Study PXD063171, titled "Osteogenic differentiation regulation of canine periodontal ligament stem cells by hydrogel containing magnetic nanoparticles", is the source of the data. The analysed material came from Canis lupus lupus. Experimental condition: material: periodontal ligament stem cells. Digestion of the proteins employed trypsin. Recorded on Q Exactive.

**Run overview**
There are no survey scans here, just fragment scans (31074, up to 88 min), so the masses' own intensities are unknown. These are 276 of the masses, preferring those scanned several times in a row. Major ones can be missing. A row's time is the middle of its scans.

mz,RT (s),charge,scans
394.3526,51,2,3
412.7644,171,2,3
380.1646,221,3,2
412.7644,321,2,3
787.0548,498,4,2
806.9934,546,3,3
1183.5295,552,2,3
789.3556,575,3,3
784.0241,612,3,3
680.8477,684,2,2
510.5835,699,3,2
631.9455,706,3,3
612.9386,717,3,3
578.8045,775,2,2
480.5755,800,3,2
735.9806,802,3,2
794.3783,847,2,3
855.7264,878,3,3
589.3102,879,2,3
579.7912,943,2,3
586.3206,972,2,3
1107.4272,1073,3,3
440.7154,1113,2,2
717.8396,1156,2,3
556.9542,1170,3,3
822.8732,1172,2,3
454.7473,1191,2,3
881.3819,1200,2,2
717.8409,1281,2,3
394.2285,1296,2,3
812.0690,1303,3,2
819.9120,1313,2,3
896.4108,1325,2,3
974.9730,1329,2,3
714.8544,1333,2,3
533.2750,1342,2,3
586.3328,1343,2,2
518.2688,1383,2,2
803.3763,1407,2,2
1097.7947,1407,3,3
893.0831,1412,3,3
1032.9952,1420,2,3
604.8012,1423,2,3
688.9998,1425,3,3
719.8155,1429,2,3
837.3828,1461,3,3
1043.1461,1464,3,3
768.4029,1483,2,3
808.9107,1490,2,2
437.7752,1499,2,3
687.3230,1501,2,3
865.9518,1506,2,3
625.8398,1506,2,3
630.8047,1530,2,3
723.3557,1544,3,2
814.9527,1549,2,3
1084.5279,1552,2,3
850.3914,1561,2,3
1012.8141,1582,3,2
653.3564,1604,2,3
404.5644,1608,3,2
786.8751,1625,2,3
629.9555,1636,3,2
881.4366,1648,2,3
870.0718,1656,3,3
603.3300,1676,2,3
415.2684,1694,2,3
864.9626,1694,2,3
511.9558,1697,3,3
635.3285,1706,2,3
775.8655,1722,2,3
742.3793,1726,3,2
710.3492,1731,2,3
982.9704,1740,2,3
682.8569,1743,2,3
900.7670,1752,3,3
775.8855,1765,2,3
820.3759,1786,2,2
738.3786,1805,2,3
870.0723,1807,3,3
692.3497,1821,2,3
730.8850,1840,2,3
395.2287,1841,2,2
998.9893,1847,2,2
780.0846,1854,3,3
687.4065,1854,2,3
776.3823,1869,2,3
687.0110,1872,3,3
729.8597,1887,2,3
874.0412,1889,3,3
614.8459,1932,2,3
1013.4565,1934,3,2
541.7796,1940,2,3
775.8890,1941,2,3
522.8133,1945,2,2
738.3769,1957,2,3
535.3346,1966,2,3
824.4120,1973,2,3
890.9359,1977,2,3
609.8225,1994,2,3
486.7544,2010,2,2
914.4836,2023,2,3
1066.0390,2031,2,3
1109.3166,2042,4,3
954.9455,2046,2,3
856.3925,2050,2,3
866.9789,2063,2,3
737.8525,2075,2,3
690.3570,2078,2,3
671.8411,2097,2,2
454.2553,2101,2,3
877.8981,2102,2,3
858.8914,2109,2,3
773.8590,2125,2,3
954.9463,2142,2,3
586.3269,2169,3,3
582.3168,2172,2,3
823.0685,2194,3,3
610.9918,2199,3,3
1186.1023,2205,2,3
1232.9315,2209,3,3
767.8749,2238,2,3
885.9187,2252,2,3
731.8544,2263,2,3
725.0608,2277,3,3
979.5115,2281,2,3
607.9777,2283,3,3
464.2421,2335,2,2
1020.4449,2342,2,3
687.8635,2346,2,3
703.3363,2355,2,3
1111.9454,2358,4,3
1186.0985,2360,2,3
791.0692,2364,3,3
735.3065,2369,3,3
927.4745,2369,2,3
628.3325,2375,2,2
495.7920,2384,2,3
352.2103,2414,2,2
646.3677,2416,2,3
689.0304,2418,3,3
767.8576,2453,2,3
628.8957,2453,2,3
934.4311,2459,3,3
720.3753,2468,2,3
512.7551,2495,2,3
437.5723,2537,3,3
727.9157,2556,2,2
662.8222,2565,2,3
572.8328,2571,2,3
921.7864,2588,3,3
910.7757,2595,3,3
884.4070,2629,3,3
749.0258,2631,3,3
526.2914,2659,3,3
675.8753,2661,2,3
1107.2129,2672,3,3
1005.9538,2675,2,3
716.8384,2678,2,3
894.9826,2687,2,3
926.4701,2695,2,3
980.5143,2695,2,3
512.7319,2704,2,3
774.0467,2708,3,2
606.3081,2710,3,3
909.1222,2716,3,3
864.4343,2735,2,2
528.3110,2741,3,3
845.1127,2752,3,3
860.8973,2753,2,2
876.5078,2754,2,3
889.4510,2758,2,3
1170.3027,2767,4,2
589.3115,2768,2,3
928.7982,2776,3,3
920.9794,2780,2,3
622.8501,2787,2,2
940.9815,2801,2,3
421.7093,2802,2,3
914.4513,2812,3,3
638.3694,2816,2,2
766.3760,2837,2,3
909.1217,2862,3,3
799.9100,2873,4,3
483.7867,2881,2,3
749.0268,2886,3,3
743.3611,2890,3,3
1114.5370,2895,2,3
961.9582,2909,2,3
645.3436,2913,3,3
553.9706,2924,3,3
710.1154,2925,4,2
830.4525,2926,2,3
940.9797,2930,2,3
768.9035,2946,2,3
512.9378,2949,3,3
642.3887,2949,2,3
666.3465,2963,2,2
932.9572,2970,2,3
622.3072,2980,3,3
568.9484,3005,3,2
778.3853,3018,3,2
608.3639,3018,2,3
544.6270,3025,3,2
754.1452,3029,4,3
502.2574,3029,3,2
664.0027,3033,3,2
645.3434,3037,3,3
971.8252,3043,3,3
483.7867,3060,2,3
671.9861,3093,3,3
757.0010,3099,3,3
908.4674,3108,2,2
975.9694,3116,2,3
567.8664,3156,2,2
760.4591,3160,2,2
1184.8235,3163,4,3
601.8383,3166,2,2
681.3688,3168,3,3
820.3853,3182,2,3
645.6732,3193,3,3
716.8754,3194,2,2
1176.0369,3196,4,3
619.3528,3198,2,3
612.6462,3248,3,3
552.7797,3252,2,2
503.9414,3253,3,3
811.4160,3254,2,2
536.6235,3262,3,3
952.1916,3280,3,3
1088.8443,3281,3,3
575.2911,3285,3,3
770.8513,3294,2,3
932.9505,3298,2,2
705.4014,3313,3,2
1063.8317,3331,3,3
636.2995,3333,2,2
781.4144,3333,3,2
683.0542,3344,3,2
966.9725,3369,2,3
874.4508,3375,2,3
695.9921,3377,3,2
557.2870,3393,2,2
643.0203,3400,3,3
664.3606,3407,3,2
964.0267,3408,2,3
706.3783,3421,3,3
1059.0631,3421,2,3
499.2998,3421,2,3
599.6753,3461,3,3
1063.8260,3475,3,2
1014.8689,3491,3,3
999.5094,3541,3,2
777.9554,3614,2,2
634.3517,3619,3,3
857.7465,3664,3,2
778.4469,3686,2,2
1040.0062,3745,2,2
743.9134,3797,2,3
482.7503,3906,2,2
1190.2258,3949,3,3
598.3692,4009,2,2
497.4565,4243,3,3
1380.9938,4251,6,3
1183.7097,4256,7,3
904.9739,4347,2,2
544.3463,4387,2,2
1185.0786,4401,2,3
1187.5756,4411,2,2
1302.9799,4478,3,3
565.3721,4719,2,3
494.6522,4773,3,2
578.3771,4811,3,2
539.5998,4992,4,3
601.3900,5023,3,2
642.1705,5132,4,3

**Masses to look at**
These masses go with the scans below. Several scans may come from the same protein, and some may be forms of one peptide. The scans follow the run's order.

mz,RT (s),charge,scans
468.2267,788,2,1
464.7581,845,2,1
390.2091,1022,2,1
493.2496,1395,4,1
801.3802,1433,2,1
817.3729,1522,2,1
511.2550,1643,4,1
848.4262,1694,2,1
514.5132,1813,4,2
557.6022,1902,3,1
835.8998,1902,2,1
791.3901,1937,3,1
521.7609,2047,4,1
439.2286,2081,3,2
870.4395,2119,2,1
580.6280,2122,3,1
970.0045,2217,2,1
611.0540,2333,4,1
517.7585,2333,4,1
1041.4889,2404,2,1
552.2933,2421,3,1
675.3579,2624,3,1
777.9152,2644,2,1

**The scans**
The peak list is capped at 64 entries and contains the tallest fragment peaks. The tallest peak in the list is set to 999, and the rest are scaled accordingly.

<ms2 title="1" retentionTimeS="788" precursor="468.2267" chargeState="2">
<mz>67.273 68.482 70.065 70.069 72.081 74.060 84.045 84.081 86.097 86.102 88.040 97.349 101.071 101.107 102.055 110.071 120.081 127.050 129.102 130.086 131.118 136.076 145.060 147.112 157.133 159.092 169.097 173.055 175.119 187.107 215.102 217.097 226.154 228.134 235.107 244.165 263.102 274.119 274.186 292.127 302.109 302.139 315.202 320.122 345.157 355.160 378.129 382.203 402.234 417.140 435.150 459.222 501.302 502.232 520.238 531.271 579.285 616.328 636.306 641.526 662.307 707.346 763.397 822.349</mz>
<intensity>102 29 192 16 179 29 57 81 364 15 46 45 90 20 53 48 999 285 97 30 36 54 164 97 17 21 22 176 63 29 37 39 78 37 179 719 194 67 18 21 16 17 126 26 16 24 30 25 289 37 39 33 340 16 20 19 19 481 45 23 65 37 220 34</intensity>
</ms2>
Sequence: GDFDVSAPK
Est. probability: 0.99
Other candidates: none found
From: AHNAK nucleoprotein (AHNAK, A0A8C0MJ24)
Fragment assignments: P immonium = 70.065 | V immonium = 72.081 | K-NH3 immonium = 84.081 | D immonium = 88.040 | K immonium = 101.107 | F immonium = 120.081 | y1-H2O = 129.102 | y1-NH3 = 130.086 | a2 = 145.060 | y1 = 147.112 | AP internal = 169.097 | b2 = 173.055 | VS internal = 187.107 | DV internal = 215.102 | y2-H2O = 226.154 | DF-CO internal = 235.107 | y2 = 244.165 | DF internal = 263.102 | a3 = 292.127 | y3 = 315.202 | b3 = 320.122 | DFD internal = 378.129 | y7²⁺ = 382.203 | y4 = 402.234 | b4-H2O = 417.140 | b4 = 435.150 | p-H2O²⁺ = 459.222 | y5 = 501.302 | y6 = 616.328 | y7 = 763.397

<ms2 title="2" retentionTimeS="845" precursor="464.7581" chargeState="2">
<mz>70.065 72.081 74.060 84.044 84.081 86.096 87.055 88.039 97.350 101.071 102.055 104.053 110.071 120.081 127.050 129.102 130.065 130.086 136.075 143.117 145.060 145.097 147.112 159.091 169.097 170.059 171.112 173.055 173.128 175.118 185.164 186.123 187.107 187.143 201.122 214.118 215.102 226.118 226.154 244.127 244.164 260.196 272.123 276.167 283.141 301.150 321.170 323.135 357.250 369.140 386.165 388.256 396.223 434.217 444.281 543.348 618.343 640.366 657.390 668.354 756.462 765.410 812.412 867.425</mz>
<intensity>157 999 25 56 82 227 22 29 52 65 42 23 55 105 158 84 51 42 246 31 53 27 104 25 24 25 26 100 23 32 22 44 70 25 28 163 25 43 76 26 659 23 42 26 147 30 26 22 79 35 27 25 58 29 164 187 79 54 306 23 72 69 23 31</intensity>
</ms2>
Sequence: GDVNVSLPK
Est. probability: 0.99
Other candidates: none found
From: AHNAK nucleoprotein (AHNAK, A0A8C0MJ24)
Fragment assignments: P immonium = 70.065 | V immonium = 72.081 | K-NH3 immonium = 84.081 | L/I immonium = 86.096 | N immonium = 87.055 | D immonium = 88.039 | y1-H2O = 129.102 | y1-NH3 = 130.086 | a2 = 145.060 | y1 = 147.112 | VS-H2O internal = 169.097 | b2 = 173.055 | SL-CO internal = 173.128 | VN-CO internal = 186.123 | VS internal = 187.107 | SL internal = 201.122 | VN internal = 214.118 | DV internal = 215.102 | y2-H2O = 226.154 | a3 = 244.127 | y2 = 244.164 | b3 = 272.123 | NVS-H2O internal = 283.141 | NVS internal = 301.150 | y3 = 357.250 | b4-NH3 = 369.140 | b4 = 386.165 | y4 = 444.281 | y5 = 543.348 | y6-NH3 = 640.366 | y6 = 657.390 | y7 = 756.462

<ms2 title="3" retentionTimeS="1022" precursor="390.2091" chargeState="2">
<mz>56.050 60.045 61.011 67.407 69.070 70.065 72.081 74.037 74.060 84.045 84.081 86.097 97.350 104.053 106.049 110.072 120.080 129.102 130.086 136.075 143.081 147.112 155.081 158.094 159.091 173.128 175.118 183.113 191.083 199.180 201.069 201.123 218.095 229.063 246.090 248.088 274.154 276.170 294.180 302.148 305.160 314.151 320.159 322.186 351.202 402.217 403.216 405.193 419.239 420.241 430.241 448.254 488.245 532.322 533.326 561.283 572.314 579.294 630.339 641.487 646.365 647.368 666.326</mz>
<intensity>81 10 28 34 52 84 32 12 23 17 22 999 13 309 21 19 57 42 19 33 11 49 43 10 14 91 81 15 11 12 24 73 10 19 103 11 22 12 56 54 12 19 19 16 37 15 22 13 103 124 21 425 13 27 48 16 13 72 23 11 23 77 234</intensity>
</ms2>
Sequence: LSMPGFK
Est. probability: 0.50
Other candidates: ISMPGFK [0.50]
Leucine and isoleucine cannot be told apart here.
From: AHNAK nucleoprotein (AHNAK, A0A8C0MJ24)
Fragment assignments for the first candidate: S immonium = 60.045 | P immonium = 70.065 | K-NH3 immonium = 84.081 | L/I immonium = 86.097 | M immonium = 104.053 | F immonium = 120.080 | y1-H2O = 129.102 | y1-NH3 = 130.086 | y1 = 147.112 | PG internal = 155.081 | a2 = 173.128 | b2-H2O = 183.113 | b2 = 201.123 | y2-H2O = 276.170 | y2 = 294.180 | PGF internal = 302.148 | b3-H2O = 314.151 | y3 = 351.202 | y4-H2O = 430.241 | y4 = 448.254 | y5 = 579.294 | y6 = 666.326

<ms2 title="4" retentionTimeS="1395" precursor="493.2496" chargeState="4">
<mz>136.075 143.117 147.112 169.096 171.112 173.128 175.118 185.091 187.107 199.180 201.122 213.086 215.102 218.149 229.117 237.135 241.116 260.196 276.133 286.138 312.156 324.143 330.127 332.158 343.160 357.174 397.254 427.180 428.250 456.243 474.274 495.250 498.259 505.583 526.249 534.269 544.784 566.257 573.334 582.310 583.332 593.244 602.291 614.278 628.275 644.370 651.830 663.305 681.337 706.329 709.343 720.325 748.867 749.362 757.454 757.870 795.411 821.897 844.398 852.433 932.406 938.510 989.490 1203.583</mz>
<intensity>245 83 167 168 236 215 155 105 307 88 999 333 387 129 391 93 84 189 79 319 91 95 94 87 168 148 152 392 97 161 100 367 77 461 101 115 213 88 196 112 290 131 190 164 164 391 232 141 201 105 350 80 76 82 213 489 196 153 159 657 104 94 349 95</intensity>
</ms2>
Sequence: VDIGAPDVDVHGPDWHLK
Est. probability: 0.99
Other candidates: none found
From: AHNAK nucleoprotein (AHNAK, A0A8C0MJ24)
Fragment assignments: IG-CO internal = 143.117 | y1 = 147.112 | AP internal = 169.096 | IG internal = 171.112 | PD-CO internal = 185.091 | a2 = 187.107 | DI-CO internal = 201.122 | PD internal = 213.086 | b2 = 215.102 | DI internal = 229.117 | VH internal = 237.135 | y2 = 260.196 | DIG internal = 286.138 | PDV internal = 312.156 | WH internal = 324.143 | DVD internal = 330.127 | DIGA internal = 357.174 | y3 = 397.254 | PDVD internal = 427.180 | a5 = 428.250 | b5 = 456.243 | y8²⁺ = 495.250 | y13³⁺ = 505.583 | PDVDV internal = 526.249 | y9²⁺ = 544.784 | y4 = 583.332 | y10²⁺ = 602.291 | y11²⁺ = 651.830 | PDVDVH internal = 663.305 | y5-NH3 = 681.337 | y12²⁺ = 709.343 | y13-H2O²⁺ = 748.867 | y13-NH3²⁺ = 749.362 | y13²⁺ = 757.870 | y6 = 795.411 | y15²⁺ = 821.897 | y7 = 852.433 | y8 = 989.490 | y10 = 1203.583

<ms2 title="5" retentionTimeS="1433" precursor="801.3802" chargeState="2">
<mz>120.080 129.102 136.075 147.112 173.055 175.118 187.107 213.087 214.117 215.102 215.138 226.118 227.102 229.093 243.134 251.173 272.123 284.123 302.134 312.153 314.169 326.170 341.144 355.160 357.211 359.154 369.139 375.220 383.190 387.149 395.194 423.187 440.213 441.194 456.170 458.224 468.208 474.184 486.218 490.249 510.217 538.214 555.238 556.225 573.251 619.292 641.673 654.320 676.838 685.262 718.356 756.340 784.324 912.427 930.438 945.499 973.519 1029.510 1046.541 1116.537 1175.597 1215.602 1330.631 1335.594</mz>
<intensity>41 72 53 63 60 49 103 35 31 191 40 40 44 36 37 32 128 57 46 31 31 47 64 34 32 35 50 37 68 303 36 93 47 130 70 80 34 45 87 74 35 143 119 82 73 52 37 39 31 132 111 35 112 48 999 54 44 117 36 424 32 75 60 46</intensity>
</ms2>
Sequence: GDVDVSVPDVEDEVK
Est. probability: 0.99
Other candidates: none found
From: AHNAK nucleoprotein (AHNAK, A0A8C0MJ24)
Fragment assignments: y1-H2O = 129.102 | y1 = 147.112 | b2 = 173.055 | VS internal = 187.107 | PD internal = 213.087 | DV internal = 215.102 | b3 = 272.123 | DVS-H2O internal = 284.123 | DVS internal = 302.134 | VPD internal = 312.153 | VDV internal = 314.169 | y3-H2O = 357.211 | a4 = 359.154 | b4-H2O = 369.139 | y3 = 375.220 | b4 = 387.149 | PDVE internal = 441.194 | a5 = 458.224 | b5-H2O = 468.208 | b5 = 486.218 | y4 = 490.249 | b6-H2O = 555.238 | PDVED internal = 556.225 | b6 = 573.251 | y5 = 619.292 | PDVEDE internal = 685.262 | y6 = 718.356 | y8-H2O = 912.427 | y8 = 930.438 | y9 = 1029.510 | y10 = 1116.537 | y11 = 1215.602 | y12 = 1330.631

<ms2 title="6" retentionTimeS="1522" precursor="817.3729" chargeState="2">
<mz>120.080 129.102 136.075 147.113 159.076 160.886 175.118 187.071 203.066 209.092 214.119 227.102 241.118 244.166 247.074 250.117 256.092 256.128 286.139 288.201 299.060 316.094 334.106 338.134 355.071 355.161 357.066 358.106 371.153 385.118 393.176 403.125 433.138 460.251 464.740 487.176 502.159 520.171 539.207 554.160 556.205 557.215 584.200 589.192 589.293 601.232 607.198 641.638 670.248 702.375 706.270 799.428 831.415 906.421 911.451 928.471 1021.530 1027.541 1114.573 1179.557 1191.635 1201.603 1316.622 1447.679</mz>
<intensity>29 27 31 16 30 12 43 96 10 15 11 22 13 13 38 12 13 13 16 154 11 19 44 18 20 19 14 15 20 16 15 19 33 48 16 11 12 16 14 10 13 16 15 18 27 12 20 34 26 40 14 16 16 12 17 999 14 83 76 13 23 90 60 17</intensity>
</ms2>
Sequence: GEMDSSVPELEGDLR
Est. probability: 0.99
Other candidates: none found
From: AHNAK nucleoprotein (AHNAK, A0A8C0MJ24)
Fragment assignments: a2 = 159.076 | y1 = 175.118 | b2 = 187.071 | DS internal = 203.066 | PE-H2O internal = 209.092 | PE internal = 227.102 | MD internal = 247.074 | GDL internal = 286.139 | y2 = 288.201 | MDS-H2O internal = 316.094 | MDS internal = 334.106 | b4 = 433.138 | y4 = 460.251 | y8²⁺ = 464.740 | b5-H2O = 502.159 | b5 = 520.171 | b6-H2O = 589.192 | y5 = 589.293 | b6 = 607.198 | y6 = 702.375 | b7 = 706.270 | y7 = 831.415 | y8-NH3 = 911.451 | y8 = 928.471 | y9 = 1027.541 | y10 = 1114.573 | y11 = 1201.603 | y12 = 1316.622 | y13 = 1447.679

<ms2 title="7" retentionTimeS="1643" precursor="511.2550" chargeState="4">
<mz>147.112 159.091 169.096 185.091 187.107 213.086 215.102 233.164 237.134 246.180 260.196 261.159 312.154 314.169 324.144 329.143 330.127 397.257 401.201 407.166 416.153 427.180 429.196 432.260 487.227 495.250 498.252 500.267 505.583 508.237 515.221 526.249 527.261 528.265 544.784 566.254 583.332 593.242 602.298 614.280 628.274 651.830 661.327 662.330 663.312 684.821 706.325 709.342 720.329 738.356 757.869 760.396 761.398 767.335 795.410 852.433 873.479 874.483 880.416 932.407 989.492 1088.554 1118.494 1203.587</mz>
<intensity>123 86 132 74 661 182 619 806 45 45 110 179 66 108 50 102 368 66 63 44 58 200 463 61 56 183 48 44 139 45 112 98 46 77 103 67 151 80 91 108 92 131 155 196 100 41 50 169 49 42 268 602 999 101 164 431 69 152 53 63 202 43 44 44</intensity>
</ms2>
Sequence: VDVDVPDVDVHGPDWHLK
Est. probability: 0.99
Other candidates: none found
From: AHNAK nucleoprotein (AHNAK, A0A8C0MJ24)
Fragment assignments: y1 = 147.112 | W immonium = 159.091 | PD-CO internal = 185.091 | a2 = 187.107 | PD internal = 213.086 | b2 = 215.102 | VH internal = 237.134 | y2 = 260.196 | DVP internal = 312.154 | b3 = 314.169 | WH internal = 324.144 | DVD internal = 330.127 | y3 = 397.257 | a4 = 401.201 | HGPD internal = 407.166 | DVPD internal = 427.180 | b4 = 429.196 | y8²⁺ = 495.250 | a5 = 500.267 | y13³⁺ = 505.583 | PDVDV internal = 526.249 | b5 = 528.265 | y9²⁺ = 544.784 | y4 = 583.332 | y10²⁺ = 602.298 | y11²⁺ = 651.830 | PDVDVH internal = 663.312 | y12²⁺ = 709.342 | y13²⁺ = 757.869 | y6 = 795.410 | y7 = 852.433 | y8 = 989.492 | y9 = 1088.554 | y10 = 1203.587

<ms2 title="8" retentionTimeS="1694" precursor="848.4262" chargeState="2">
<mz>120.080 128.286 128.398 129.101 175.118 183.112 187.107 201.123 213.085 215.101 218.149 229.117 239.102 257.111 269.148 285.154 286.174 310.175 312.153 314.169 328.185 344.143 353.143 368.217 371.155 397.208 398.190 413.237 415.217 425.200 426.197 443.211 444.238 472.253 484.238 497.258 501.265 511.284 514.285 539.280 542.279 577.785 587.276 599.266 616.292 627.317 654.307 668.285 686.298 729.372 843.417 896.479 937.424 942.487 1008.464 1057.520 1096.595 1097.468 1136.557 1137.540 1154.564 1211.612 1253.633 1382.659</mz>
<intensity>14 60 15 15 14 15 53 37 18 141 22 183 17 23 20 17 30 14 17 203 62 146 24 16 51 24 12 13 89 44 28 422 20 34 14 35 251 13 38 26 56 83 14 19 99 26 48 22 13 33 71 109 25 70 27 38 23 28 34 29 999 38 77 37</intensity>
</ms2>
Sequence: VDVEVPDVNIDGPEAK
Est. probability: 0.99
Other candidates: none found
From: AHNAK nucleoprotein (AHNAK, A0A8C0MJ24)
Fragment assignments: y1-H2O = 129.101 | a2 = 187.107 | y2-NH3 = 201.123 | PD internal = 213.085 | b2 = 215.101 | y2 = 218.149 | VE internal = 229.117 | a3 = 286.174 | VEV-H2O internal = 310.175 | VPD internal = 312.153 | b3 = 314.169 | VEV internal = 328.185 | DVE internal = 344.143 | a4 = 415.217 | b4-H2O = 425.200 | PDVN internal = 426.197 | b4 = 443.211 | y5-NH3 = 484.238 | y5 = 501.265 | a5 = 514.285 | PDVNI internal = 539.280 | b5 = 542.279 | y11²⁺ = 577.785 | y6-NH3 = 599.266 | y6 = 616.292 | y12²⁺ = 627.317 | PDVNID internal = 654.307 | y7 = 729.372 | y8 = 843.417 | y9 = 942.487 | y10 = 1057.520 | y11-H2O = 1136.557 | y11-NH3 = 1137.540 | y11 = 1154.564 | y12 = 1253.633

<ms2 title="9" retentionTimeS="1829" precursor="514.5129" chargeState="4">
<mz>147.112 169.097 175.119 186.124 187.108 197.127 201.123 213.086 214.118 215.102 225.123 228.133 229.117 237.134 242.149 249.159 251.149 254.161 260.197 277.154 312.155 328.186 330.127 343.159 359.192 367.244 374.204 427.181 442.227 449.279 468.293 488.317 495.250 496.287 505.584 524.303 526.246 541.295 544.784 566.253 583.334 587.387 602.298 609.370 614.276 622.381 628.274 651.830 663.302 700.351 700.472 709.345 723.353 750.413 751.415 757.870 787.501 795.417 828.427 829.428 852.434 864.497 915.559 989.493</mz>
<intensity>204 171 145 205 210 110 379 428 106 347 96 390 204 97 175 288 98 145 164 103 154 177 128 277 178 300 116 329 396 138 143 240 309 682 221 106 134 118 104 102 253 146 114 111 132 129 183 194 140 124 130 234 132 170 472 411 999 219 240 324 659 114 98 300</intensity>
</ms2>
Sequence: VDINVPDVDVHGPDWHLK
Est. probability: 0.99
Other candidates: none found
From: AHNAK nucleoprotein (AHNAK, A0A8C0MJ24)
Fragment assignments: y1 = 147.112 | a2 = 187.108 | b2 = 215.102 | y2 = 260.197 | VPD internal = 312.155 | b3 = 328.186 | DVD internal = 330.127 | DIN internal = 343.159 | PDVD internal = 427.181 | b4 = 442.227 | y8²⁺ = 495.250 | y13³⁺ = 505.584 | PDVDV internal = 526.246 | b5 = 541.295 | y9²⁺ = 544.784 | y4 = 583.334 | b11²⁺ = 602.298 | y11²⁺ = 651.830 | y12²⁺ = 709.345 | y13²⁺ = 757.870 | y6 = 795.417 | y8 = 989.493

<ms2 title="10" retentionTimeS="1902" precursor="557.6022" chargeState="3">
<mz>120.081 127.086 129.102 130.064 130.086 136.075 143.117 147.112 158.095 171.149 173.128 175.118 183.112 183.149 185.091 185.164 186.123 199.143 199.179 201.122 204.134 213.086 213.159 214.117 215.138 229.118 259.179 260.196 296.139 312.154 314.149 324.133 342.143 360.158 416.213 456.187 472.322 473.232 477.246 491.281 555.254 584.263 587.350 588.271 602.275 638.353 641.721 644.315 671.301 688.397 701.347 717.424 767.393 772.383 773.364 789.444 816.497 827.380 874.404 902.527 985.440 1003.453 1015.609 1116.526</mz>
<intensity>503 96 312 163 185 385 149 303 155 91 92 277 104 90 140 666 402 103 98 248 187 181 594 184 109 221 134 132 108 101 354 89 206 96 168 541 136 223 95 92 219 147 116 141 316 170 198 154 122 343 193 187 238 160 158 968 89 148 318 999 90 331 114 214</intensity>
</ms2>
Sequence: LDVEMPDVAVEGPDGK
Est. probability: 0.99
Other candidates: none found
From: AHNAK nucleoprotein (AHNAK, A0A8C0MJ24)
Fragment assignments: y1-H2O = 129.102 | y1-NH3 = 130.086 | y1 = 147.112 | y2-H2O = 186.123 | a2 = 201.122 | y2 = 204.134 | b2 = 229.118 | y4 = 416.213 | y5 = 473.232 | y6-H2O = 584.263 | b5 = 588.271 | y6 = 602.275 | y7 = 701.347 | y8 = 772.383
Likely interfering peptide: VLITTDLLAR [z=2] - y1 = 175.118 | b2 = 213.159 | y4 = 472.322 | y5 = 587.350 | y6 = 688.397 | y7 = 789.444 | y8 = 902.527 | y9 = 1015.609

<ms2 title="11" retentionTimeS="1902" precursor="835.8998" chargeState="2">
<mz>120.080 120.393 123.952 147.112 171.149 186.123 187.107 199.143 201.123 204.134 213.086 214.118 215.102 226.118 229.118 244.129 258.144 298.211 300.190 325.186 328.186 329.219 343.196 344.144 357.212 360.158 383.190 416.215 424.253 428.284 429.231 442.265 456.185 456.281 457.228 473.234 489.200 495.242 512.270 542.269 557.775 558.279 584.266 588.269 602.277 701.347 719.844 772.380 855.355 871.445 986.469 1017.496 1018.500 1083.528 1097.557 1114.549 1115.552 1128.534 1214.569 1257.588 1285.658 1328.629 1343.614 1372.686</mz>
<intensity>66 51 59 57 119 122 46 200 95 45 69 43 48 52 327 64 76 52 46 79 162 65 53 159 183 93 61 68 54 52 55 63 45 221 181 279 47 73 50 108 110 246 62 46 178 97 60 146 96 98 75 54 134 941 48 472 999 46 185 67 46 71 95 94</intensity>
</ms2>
Same neutral mass as scan 10, at another charge and at about the same time. Recurring here: that scan's b5, y1, y2, y4, y5, y6, y7 and y8.
Sequence: LDVEMPDVAVEGPDGK
Est. probability: 0.99
Other candidates: none found
From: AHNAK nucleoprotein (AHNAK, A0A8C0MJ24)
Fragment assignments: y1 = 147.112 | y2-H2O = 186.123 | y2-NH3 = 187.107 | a2 = 201.123 | y2 = 204.134 | PD internal = 213.086 | DV internal = 215.102 | b2 = 229.118 | a3 = 300.190 | b3 = 328.186 | DVE internal = 344.144 | VEM internal = 360.158 | PDVA internal = 383.190 | y4 = 416.215 | a4 = 429.231 | b4 = 457.228 | y5 = 473.234 | y11²⁺ = 542.269 | y6-H2O = 584.266 | b5 = 588.269 | y6 = 602.277 | y7 = 701.347 | y8 = 772.380 | y9 = 871.445 | y10 = 986.469 | y11 = 1083.528 | y12 = 1214.569 | y13 = 1343.614
Likely interfering peptide: VVVSGLPPSGSWQDLK [z=2] - b2 = 199.143 | b3 = 298.211 | b5 = 442.265 | y9 = 1017.496 | y10 = 1114.549

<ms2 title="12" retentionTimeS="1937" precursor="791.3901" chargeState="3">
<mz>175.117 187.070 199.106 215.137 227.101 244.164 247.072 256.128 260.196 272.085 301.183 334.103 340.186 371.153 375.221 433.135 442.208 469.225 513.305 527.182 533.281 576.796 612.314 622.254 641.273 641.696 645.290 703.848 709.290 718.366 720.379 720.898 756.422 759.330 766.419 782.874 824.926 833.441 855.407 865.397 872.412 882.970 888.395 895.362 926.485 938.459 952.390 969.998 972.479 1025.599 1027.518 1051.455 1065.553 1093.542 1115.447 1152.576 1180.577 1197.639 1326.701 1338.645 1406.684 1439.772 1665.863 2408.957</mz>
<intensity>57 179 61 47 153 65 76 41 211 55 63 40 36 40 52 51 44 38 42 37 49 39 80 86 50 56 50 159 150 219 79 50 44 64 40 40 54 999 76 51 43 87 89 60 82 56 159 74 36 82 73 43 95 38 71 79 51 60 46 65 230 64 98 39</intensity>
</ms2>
Sequence: GEMDSSVPELEGDLRGPQVDIK selected as M+1
Est. probability: 0.99
Other candidates: none found
From: AHNAK nucleoprotein (AHNAK, A0A8C0MJ24)
Fragment assignments: b2 = 187.070 | PE-CO internal = 199.106 | PE internal = 227.101 | MD internal = 247.072 | y2 = 260.196 | MDS internal = 334.103 | PEL internal = 340.186 | y3 = 375.221 | b4 = 433.135 | PELE internal = 469.225 | y9²⁺ = 513.305 | PELEGD internal = 641.273 | y13²⁺ = 720.379 | y7 = 756.422 | y15-NH3²⁺ = 824.926 | y15²⁺ = 833.441 | y16²⁺ = 882.970 | y17²⁺ = 926.485 | y18²⁺ = 969.998 | y9 = 1025.599 | y19²⁺ = 1027.518 | y11 = 1197.639 | y12 = 1326.701 | y13 = 1439.772 | y15 = 1665.863

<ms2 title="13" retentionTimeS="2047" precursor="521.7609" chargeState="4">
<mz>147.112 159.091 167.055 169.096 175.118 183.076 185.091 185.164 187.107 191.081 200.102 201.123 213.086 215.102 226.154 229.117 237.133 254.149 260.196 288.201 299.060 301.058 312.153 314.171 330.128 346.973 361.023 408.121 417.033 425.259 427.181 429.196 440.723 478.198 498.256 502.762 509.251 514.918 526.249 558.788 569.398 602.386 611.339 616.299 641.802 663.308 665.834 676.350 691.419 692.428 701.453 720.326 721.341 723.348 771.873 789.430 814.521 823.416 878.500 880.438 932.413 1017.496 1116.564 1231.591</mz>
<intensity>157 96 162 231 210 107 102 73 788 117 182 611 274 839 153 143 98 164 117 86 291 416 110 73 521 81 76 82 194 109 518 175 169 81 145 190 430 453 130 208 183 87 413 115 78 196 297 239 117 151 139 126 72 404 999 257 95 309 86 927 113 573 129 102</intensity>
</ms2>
Sequence: VDVDIPDVDVHGPDWHLR
Est. probability: 0.99
Other candidates: none found
From: AHNAK nucleoprotein (AHNAK, A0A8C0MJ24)
Fragment assignments: W immonium = 159.091 | y1 = 175.118 | PD-CO internal = 185.091 | a2 = 187.107 | DI-CO internal = 201.123 | PD internal = 213.086 | b2 = 215.102 | DI internal = 229.117 | VH internal = 237.133 | y2 = 288.201 | PDV internal = 312.153 | b3 = 314.171 | DVD internal = 330.128 | y3 = 425.259 | PDVD internal = 427.181 | b4 = 429.196 | y7²⁺ = 440.723 | y8²⁺ = 509.251 | y13³⁺ = 514.918 | PDVDV internal = 526.249 | y9²⁺ = 558.788 | y4 = 611.339 | y10²⁺ = 616.299 | PDVDVH internal = 663.308 | y11²⁺ = 665.834 | y12²⁺ = 723.348 | y13²⁺ = 771.873 | y6 = 823.416 | y7 = 880.438 | y8 = 1017.496 | y9 = 1116.564 | y10 = 1231.591

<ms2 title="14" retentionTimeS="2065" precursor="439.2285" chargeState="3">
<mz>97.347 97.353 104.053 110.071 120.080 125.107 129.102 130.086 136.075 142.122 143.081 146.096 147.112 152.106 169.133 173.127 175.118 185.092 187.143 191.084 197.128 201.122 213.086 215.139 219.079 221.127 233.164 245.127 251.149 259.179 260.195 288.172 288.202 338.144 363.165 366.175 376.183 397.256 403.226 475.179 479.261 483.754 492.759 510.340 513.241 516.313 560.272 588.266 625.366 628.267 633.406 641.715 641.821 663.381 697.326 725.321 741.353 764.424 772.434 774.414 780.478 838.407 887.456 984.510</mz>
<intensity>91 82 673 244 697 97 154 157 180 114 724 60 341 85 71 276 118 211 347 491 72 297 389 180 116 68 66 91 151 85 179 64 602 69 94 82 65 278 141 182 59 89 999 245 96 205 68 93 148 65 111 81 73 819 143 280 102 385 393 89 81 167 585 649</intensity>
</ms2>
Sequence: ISMPDFDLHLK
Est. probability: 0.99
Other candidates: none found
From: AHNAK nucleoprotein (AHNAK, A0A8C0MJ24)
Fragment assignments: M immonium = 104.053 | H immonium = 110.071 | F immonium = 120.080 | y1-H2O = 129.102 | y1-NH3 = 130.086 | y1 = 147.112 | a2 = 173.127 | PD-CO internal = 185.092 | SM-CO internal = 191.084 | b2 = 201.122 | PD internal = 213.086 | SM internal = 219.079 | LH internal = 251.149 | y2 = 260.195 | DLH internal = 366.175 | FDL internal = 376.183 | y3 = 397.256 | PDFD internal = 475.179 | DLHL internal = 479.261 | y8-H2O²⁺ = 483.754 | y8²⁺ = 492.759 | y4 = 510.340 | FDLH internal = 513.241 | PDFDL internal = 588.266 | y5 = 625.366 | PDFDLH internal = 725.321 | y6 = 772.434 | y7 = 887.456 | y8 = 984.510

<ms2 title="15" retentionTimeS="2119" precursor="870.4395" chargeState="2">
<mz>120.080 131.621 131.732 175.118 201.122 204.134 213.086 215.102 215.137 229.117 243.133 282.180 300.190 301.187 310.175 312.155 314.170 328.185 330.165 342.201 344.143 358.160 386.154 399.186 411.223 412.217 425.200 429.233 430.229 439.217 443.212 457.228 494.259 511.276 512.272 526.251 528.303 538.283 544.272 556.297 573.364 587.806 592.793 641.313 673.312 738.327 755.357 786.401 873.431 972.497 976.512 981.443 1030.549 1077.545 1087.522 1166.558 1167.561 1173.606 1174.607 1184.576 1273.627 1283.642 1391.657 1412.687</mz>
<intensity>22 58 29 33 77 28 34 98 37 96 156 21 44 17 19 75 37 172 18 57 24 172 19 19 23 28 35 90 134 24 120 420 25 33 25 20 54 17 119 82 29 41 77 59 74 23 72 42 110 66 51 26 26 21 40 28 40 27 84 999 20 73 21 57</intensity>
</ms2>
Sequence: VDIEVPDVSIENPEGK
Est. probability: 0.99
Other candidates: none found
From: AHNAK nucleoprotein (AHNAK, A0A8C0MJ24)
Fragment assignments: SI internal = 201.122 | y2 = 204.134 | PD internal = 213.086 | b2 = 215.102 | IE-CO internal = 215.137 | DI internal = 229.117 | IE internal = 243.133 | a3 = 300.190 | b3-H2O = 310.175 | VPD internal = 312.155 | b3 = 328.185 | SIE internal = 330.165 | IEV internal = 342.201 | DIE internal = 358.160 | PDVS internal = 399.186 | VPDV internal = 411.223 | y4-H2O = 412.217 | a4 = 429.233 | y4 = 430.229 | b4-H2O = 439.217 | b4 = 457.228 | PDVSI internal = 512.272 | a5 = 528.303 | b5-H2O = 538.283 | y5 = 544.272 | b5 = 556.297 | y11²⁺ = 592.793 | PDVSIE internal = 641.313 | y6 = 673.312 | y7 = 786.401 | y8 = 873.431 | y9 = 972.497 | y10 = 1087.522 | y11-H2O = 1166.558 | y11-NH3 = 1167.561 | y11 = 1184.576 | y12 = 1283.642 | y13 = 1412.687

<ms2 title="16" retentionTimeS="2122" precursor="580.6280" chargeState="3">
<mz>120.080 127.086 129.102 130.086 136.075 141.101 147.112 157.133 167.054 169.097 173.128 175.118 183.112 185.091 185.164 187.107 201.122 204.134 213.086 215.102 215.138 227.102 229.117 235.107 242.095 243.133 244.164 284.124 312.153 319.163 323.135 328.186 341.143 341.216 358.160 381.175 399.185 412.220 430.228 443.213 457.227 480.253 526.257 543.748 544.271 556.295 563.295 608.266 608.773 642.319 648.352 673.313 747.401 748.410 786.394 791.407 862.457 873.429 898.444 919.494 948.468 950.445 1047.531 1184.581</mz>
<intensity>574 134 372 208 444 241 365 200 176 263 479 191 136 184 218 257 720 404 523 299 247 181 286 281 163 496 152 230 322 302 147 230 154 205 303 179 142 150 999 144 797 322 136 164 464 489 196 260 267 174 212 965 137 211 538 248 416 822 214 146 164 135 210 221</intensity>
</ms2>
The same neutral mass as scan 15, at another charge and at about the same time. Recurring here: that scan's b5, y2, y4, y5, y6, y7, y8 and y11.
Sequence: VDIEVPDVSIENPEGK
Est. probability: 0.99
Other candidates: none found
From: AHNAK nucleoprotein (AHNAK, A0A8C0MJ24)
Fragment assignments: y1-H2O = 129.102 | y1-NH3 = 130.086 | y1 = 147.112 | a2 = 187.107 | y2 = 204.134 | b2 = 215.102 | PEG internal = 284.124 | VPD internal = 312.153 | ENP-H2O internal = 323.135 | b3 = 328.186 | ENP internal = 341.143 | DIE internal = 358.160 | PDVS internal = 399.185 | y4-H2O = 412.220 | y4 = 430.228 | b4 = 457.227 | y5-H2O = 526.257 | y5 = 544.271 | b5 = 556.295 | y12²⁺ = 642.319 | y6 = 673.313 | y7 = 786.394 | y8 = 873.429 | y11 = 1184.581

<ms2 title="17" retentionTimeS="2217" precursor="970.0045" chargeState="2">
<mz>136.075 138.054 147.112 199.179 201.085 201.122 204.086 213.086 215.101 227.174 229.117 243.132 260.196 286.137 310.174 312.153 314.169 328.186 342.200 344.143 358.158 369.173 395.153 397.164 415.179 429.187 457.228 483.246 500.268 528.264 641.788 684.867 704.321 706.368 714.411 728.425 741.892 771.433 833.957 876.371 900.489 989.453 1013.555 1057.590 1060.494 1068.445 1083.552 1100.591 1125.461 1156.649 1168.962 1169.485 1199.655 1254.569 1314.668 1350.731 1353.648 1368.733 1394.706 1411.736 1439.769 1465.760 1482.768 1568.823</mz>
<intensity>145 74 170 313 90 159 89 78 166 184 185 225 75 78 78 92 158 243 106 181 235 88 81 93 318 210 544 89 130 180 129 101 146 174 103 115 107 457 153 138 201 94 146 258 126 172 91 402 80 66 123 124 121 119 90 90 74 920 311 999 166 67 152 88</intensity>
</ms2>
Sequence: VDIEAPDVSLEGPEGK(carb)LK
Est. probability: 0.85
Other candidates: none found
From: AHNAK nucleoprotein (AHNAK, A0A8C0MJ24)
Fragment assignments: y1 = 147.112 | EA internal = 201.085 | SL internal = 201.122 | PD internal = 213.086 | b2 = 215.101 | DI internal = 229.117 | IE internal = 243.132 | y2 = 260.196 | b3-H2O = 310.174 | PDV internal = 312.153 | IEA internal = 314.169 | b3 = 328.186 | DIE internal = 358.158 | b4 = 457.228 | a5 = 500.268 | b5 = 528.264 | y13²⁺ = 706.368 | y6 = 714.411 | y14²⁺ = 741.892 | y7 = 771.433 | y8 = 900.489 | y9 = 1013.555 | y10-NH3 = 1083.552 | y10 = 1100.591 | y11 = 1199.655 | y12 = 1314.668 | y13-NH3 = 1394.706 | y13 = 1411.736 | y14-NH3 = 1465.760 | y14 = 1482.768

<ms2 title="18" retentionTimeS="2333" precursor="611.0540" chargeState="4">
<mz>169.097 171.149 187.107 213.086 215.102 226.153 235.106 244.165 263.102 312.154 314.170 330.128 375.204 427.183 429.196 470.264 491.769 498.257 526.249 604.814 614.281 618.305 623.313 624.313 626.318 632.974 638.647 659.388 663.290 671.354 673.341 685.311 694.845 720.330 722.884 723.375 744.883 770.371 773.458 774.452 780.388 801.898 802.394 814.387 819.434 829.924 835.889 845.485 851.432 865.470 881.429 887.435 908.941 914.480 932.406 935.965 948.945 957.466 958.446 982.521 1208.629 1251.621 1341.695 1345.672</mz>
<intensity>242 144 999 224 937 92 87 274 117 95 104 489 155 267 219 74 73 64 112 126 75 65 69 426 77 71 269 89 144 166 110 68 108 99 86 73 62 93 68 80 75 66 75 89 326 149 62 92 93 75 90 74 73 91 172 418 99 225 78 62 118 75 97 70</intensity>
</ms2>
Against scan 7, this peptide measures about 399.20 Da heavier. Recurring here: that scan's b2, b3 and b4. Shifted by that mass, divided by the ion's charge: scan 7's y2 to 659.388 (y5 here), y4 to 982.521 (y7 here), y7 to 1251.621 (y10 here), y8²⁺ to 694.845 (y11²⁺ here), y10²⁺ to 801.898 (y13²⁺ here).
Sequence: VDVDVPDVDVHGPDWHLK(carb)MPK
Est. probability: 0.80
Other candidates: none found
From: AHNAK nucleoprotein (AHNAK, A0A8C0MJ24), if the peptide is right
Fragment assignments: a2 = 187.107 | PD internal = 213.086 | b2 = 215.102 | y2-H2O = 226.153 | y2 = 244.165 | DVP internal = 312.154 | b3 = 314.170 | DVD internal = 330.128 | y3 = 375.204 | DVPD internal = 427.183 | b4 = 429.196 | y7²⁺ = 491.769 | PDVDV internal = 526.249 | y10²⁺ = 626.318 | y16³⁺ = 638.647 | y5 = 659.388 | y11²⁺ = 694.845 | y13²⁺ = 801.898 | y13²⁺ isotope = 802.394 | y14²⁺ = 851.432 | y15²⁺ = 908.941 | y16-NH3²⁺ = 948.945 | y16²⁺ = 957.466 | y7 = 982.521 | y10 = 1251.621

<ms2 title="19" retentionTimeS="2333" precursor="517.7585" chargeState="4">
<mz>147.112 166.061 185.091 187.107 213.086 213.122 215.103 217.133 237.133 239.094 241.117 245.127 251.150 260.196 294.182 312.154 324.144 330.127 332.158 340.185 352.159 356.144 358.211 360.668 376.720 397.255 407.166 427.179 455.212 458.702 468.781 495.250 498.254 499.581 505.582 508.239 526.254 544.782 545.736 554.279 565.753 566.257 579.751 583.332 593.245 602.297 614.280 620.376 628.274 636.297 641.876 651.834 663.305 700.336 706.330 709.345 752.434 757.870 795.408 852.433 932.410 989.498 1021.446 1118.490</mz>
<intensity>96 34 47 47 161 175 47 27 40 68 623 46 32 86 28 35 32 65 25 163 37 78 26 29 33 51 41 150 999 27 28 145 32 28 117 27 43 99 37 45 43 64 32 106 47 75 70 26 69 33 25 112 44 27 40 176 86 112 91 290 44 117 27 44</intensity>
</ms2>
Relative to scan 7, this peptide measures about 26.01 Da heavier. Recurring here: scan 7's y8, y8²⁺, y9²⁺, y10²⁺, y11²⁺, y12²⁺, y13²⁺ and y13³⁺. Moved by the same mass: scan 7's b2 to 241.117, b3 to 340.185, b4 to 455.212, b5 to 554.279.
Sequence: (+26)-VDVDVPDVDVHGPDWHLK
Est. probability: 0.90
Other candidates: none found
From: AHNAK nucleoprotein (AHNAK, A0A8C0MJ24)
Fragment assignments: y1 = 147.112 | PD-CO internal = 185.091 | DV-CO internal = 187.107 | PD internal = 213.086 | a2 = 213.122 | DV internal = 215.103 | VH internal = 237.133 | b2 = 241.117 | HL internal = 251.150 | y2 = 260.196 | DVP internal = 312.154 | WH internal = 324.144 | DVD internal = 330.127 | b3 = 340.185 | DVH internal = 352.159 | y3 = 397.255 | HGPD internal = 407.166 | DVPD internal = 427.179 | b4 = 455.212 | y8²⁺ = 495.250 | y13³⁺ = 505.582 | y9²⁺ = 544.782 | b5 = 554.279 | y4 = 583.332 | y10²⁺ = 602.297 | y11²⁺ = 651.834 | PDVDVH internal = 663.305 | y12-H2O²⁺ = 700.336 | y12²⁺ = 709.345 | y13²⁺ = 757.870 | y6 = 795.408 | y7 = 852.433 | y8 = 989.498

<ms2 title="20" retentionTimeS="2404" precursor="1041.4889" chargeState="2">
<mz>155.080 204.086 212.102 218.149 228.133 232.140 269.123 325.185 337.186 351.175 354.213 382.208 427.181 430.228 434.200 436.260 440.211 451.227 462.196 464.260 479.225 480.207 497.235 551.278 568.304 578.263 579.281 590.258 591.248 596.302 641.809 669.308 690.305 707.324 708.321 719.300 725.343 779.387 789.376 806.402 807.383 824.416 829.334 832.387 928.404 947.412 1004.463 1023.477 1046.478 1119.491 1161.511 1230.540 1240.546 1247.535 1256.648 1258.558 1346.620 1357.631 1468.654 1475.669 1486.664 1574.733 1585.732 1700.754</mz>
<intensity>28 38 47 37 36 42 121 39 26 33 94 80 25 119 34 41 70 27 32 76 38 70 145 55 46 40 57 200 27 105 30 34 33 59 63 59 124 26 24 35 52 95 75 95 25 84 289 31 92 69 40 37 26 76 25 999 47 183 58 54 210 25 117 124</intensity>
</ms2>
Sequence: GPNLDVEVPDVDLEC(cam)PDAK
Est. probability: 0.99
Other candidates: none found
From: AHNAK nucleoprotein (AHNAK, A0A8C0MJ24)
Fragment assignments: b2 = 155.080 | PN internal = 212.102 | y2 = 218.149 | NL internal = 228.133 | b3 = 269.123 | PNL internal = 325.185 | a4 = 354.213 | b4 = 382.208 | PDVD internal = 427.181 | y4 = 430.228 | PNLD internal = 440.211 | b5-H2O = 479.225 | b5-NH3 = 480.207 | b5 = 497.235 | a6 = 568.304 | b6-NH3 = 579.281 | y5 = 590.258 | b6 = 596.302 | PDVDLE internal = 669.308 | b7-H2O = 707.324 | b7-NH3 = 708.321 | y6 = 719.300 | b7 = 725.343 | b8-H2O = 806.402 | b8-NH3 = 807.383 | b8 = 824.416 | y7 = 832.387 | y8 = 947.412 | y18-NH3²⁺ = 1004.463 | y9 = 1046.478 | y10 = 1161.511 | y11-H2O = 1240.546 | y11 = 1258.558 | y12 = 1357.631 | y13-H2O = 1468.654 | b14-NH3 = 1475.669 | y13 = 1486.664 | y14 = 1585.732 | y15 = 1700.754

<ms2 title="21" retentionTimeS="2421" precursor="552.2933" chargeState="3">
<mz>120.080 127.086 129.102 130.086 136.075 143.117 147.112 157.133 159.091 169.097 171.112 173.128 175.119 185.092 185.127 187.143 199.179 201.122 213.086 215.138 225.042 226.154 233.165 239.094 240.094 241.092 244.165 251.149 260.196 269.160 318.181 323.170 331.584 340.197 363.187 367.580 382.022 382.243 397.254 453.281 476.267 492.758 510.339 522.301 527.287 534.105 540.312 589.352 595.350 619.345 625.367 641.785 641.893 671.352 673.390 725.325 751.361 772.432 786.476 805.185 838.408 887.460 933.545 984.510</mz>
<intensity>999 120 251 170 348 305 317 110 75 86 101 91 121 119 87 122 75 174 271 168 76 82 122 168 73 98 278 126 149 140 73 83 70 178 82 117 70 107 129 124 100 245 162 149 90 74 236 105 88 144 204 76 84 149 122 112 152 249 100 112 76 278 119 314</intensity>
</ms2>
Compared with scan 14, the neutral mass is about 339.19 Da heavier. Shared peaks include that scan's y2, y3, y4, y5, y6, y7, y8 and y8²⁺. Shifted by that mass: that scan's b2 to 540.312 (b5 here).
Sequence: (carb)-APKISMPDFDLHLK
Est. probability: 0.65
Other candidates: APK(carb)ISMPDFDLHLK [0.20]
The fragments leave the site open.
From: AHNAK nucleoprotein (AHNAK, A0A8C0MJ24)
Fragment assignments for the first candidate: F immonium = 120.080 | y1-H2O = 129.102 | y1-NH3 = 130.086 | y1 = 147.112 | IS-CO internal = 173.128 | PD-CO internal = 185.092 | IS internal = 201.122 | PD internal = 213.086 | PK internal = 226.154 | LH internal = 251.149 | y2 = 260.196 | b3-NH3 = 323.170 | b3 = 340.197 | y3 = 397.254 | b4 = 453.281 | y8²⁺ = 492.758 | y4 = 510.339 | b5-H2O = 522.301 | b5 = 540.312 | y5 = 625.367 | b6 = 671.352 | PDFDLH internal = 725.325 | y6 = 772.432 | y7 = 887.460 | y8 = 984.510

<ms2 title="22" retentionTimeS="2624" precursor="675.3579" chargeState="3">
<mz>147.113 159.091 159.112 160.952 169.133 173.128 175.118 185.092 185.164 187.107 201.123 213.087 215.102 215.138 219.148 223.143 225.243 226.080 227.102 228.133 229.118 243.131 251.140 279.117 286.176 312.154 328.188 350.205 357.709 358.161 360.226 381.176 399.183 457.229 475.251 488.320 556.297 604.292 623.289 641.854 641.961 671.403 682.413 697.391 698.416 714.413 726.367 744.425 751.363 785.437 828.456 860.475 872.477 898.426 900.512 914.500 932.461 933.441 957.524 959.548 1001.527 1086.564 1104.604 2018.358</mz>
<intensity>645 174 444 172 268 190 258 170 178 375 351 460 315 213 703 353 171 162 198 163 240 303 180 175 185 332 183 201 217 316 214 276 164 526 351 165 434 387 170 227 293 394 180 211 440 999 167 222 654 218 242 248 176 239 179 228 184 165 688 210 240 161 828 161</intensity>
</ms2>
Sequence: VDIEVPDVSIENPEGK(carb)IK
Est. probability: 0.30
Other candidates: VDIEVPDVSIENPEGKIK(carb) [0.10]
The fragments leave the site open.
From: AHNAK nucleoprotein (AHNAK, A0A8C0MJ24), if the peptide is right
Fragment assignments for the first candidate: y1 = 147.113 | a2 = 187.107 | b2 = 215.102 | VPD internal = 312.154 | b3 = 328.188 | y6²⁺ = 357.709 | DIE internal = 358.161 | PDVS internal = 399.183 | b4 = 457.229 | y4 = 488.320 | b5 = 556.297 | y6-NH3 = 697.391 | y6 = 714.413 | y13-NH3²⁺ = 726.367 | y7 = 828.456

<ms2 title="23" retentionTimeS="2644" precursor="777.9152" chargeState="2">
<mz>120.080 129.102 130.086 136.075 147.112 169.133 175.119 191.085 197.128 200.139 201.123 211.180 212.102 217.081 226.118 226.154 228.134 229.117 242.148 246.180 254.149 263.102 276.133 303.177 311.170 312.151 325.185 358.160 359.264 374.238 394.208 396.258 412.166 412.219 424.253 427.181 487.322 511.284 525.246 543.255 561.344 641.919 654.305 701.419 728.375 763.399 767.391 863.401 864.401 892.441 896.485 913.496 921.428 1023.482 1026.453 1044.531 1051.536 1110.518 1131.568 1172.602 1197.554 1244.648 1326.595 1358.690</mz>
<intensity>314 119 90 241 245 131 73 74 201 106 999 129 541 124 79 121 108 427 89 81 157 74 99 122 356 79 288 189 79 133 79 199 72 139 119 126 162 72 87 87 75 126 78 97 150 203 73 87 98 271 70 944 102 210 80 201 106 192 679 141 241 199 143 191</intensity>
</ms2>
Sequence: VPNISMPDVDLNLK
Est. probability: 0.99
Other candidates: none found
From: AHNAK nucleoprotein (AHNAK, A0A8C0MJ24)
Fragment assignments: y1-H2O = 129.102 | y1-NH3 = 130.086 | y1 = 147.112 | a2 = 169.133 | b2 = 197.128 | b3 = 311.170 | PNI internal = 325.185 | y3 = 374.238 | a4 = 396.258 | PNIS internal = 412.219 | b4 = 424.253 | PDVD internal = 427.181 | y4 = 487.322 | b5 = 511.284 | PNISM internal = 543.255 | PDVDLN internal = 654.305 | y6 = 701.419 | y13²⁺ = 728.375 | y8 = 913.496 | y9 = 1044.531 | y10 = 1131.568 | y11 = 1244.648 | y12 = 1358.690
Likely interfering peptide: DIESSMESDMALVK [z=2] - b2 = 229.117 | y2 = 246.180 | b3 = 358.160 | y3 = 359.264 | y5 = 561.344 | y7 = 763.399 | y8 = 892.441 | y9 = 1023.482 | y10 = 1110.518

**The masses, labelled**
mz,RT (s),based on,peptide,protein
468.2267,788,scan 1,GDFDVSAPK,AHNAK
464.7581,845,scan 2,GDVNVSLPK,AHNAK
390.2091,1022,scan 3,LSMPGFK (I or L uncertain),AHNAK
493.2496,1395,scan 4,VDIGAPDVDVHGPDWHLK,AHNAK
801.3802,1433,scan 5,GDVDVSVPDVEDEVK,AHNAK
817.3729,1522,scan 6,GEMDSSVPELEGDLR,AHNAK
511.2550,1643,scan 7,VDVDVPDVDVHGPDWHLK,AHNAK
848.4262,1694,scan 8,VDVEVPDVNIDGPEAK,AHNAK
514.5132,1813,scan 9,VDINVPDVDVHGPDWHLK,AHNAK
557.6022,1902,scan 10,LDVEMPDVAVEGPDGK,AHNAK
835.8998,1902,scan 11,LDVEMPDVAVEGPDGK,AHNAK
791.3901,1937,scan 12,GEMDSSVPELEGDLRGPQVDIK selected as M+1,AHNAK
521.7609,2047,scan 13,VDVDIPDVDVHGPDWHLR,AHNAK
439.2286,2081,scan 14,ISMPDFDLHLK,AHNAK
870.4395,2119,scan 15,VDIEVPDVSIENPEGK,AHNAK
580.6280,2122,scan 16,VDIEVPDVSIENPEGK,AHNAK
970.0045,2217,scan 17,VDIEAPDVSLEGPEGK(carb)LK,AHNAK
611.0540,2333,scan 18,VDVDVPDVDVHGPDWHLK(carb)MPK (uncertain),"AHNAK, if the peptide is right"
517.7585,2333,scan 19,(+26)-VDVDVPDVDVHGPDWHLK,AHNAK
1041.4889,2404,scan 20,GPNLDVEVPDVDLEC(cam)PDAK,AHNAK
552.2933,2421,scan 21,(carb)-APKISMPDFDLHLK (site uncertain),AHNAK
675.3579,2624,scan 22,VDIEVPDVSIENPEGK(carb)IK (only a guess),"AHNAK, if the peptide is right"
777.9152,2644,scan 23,VPNISMPDVDLNLK,AHNAK

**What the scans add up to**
- Scans 1, 2, 3, 4, 5, 6, 7, 8, 9, 10, 11, 12, 13, 14, 15, 16, 17, 19, 20, 21 and 23: 18 peptides of AHNAK nucleoprotein (AHNAK, A0A8C0MJ24). These scans cover residues 1228-1245, 1282-1299, 1331-1345, 1356-1373, 1410-1425, 1789-1829, 2576-2584, 2601-2616, 2700-2713, 2768-2774, 2796-2811, 2845-2853, 2998-3015, 3082-3095 and 3126-3143 of its 6134 residues. Scans 18 and 22 may belong here too.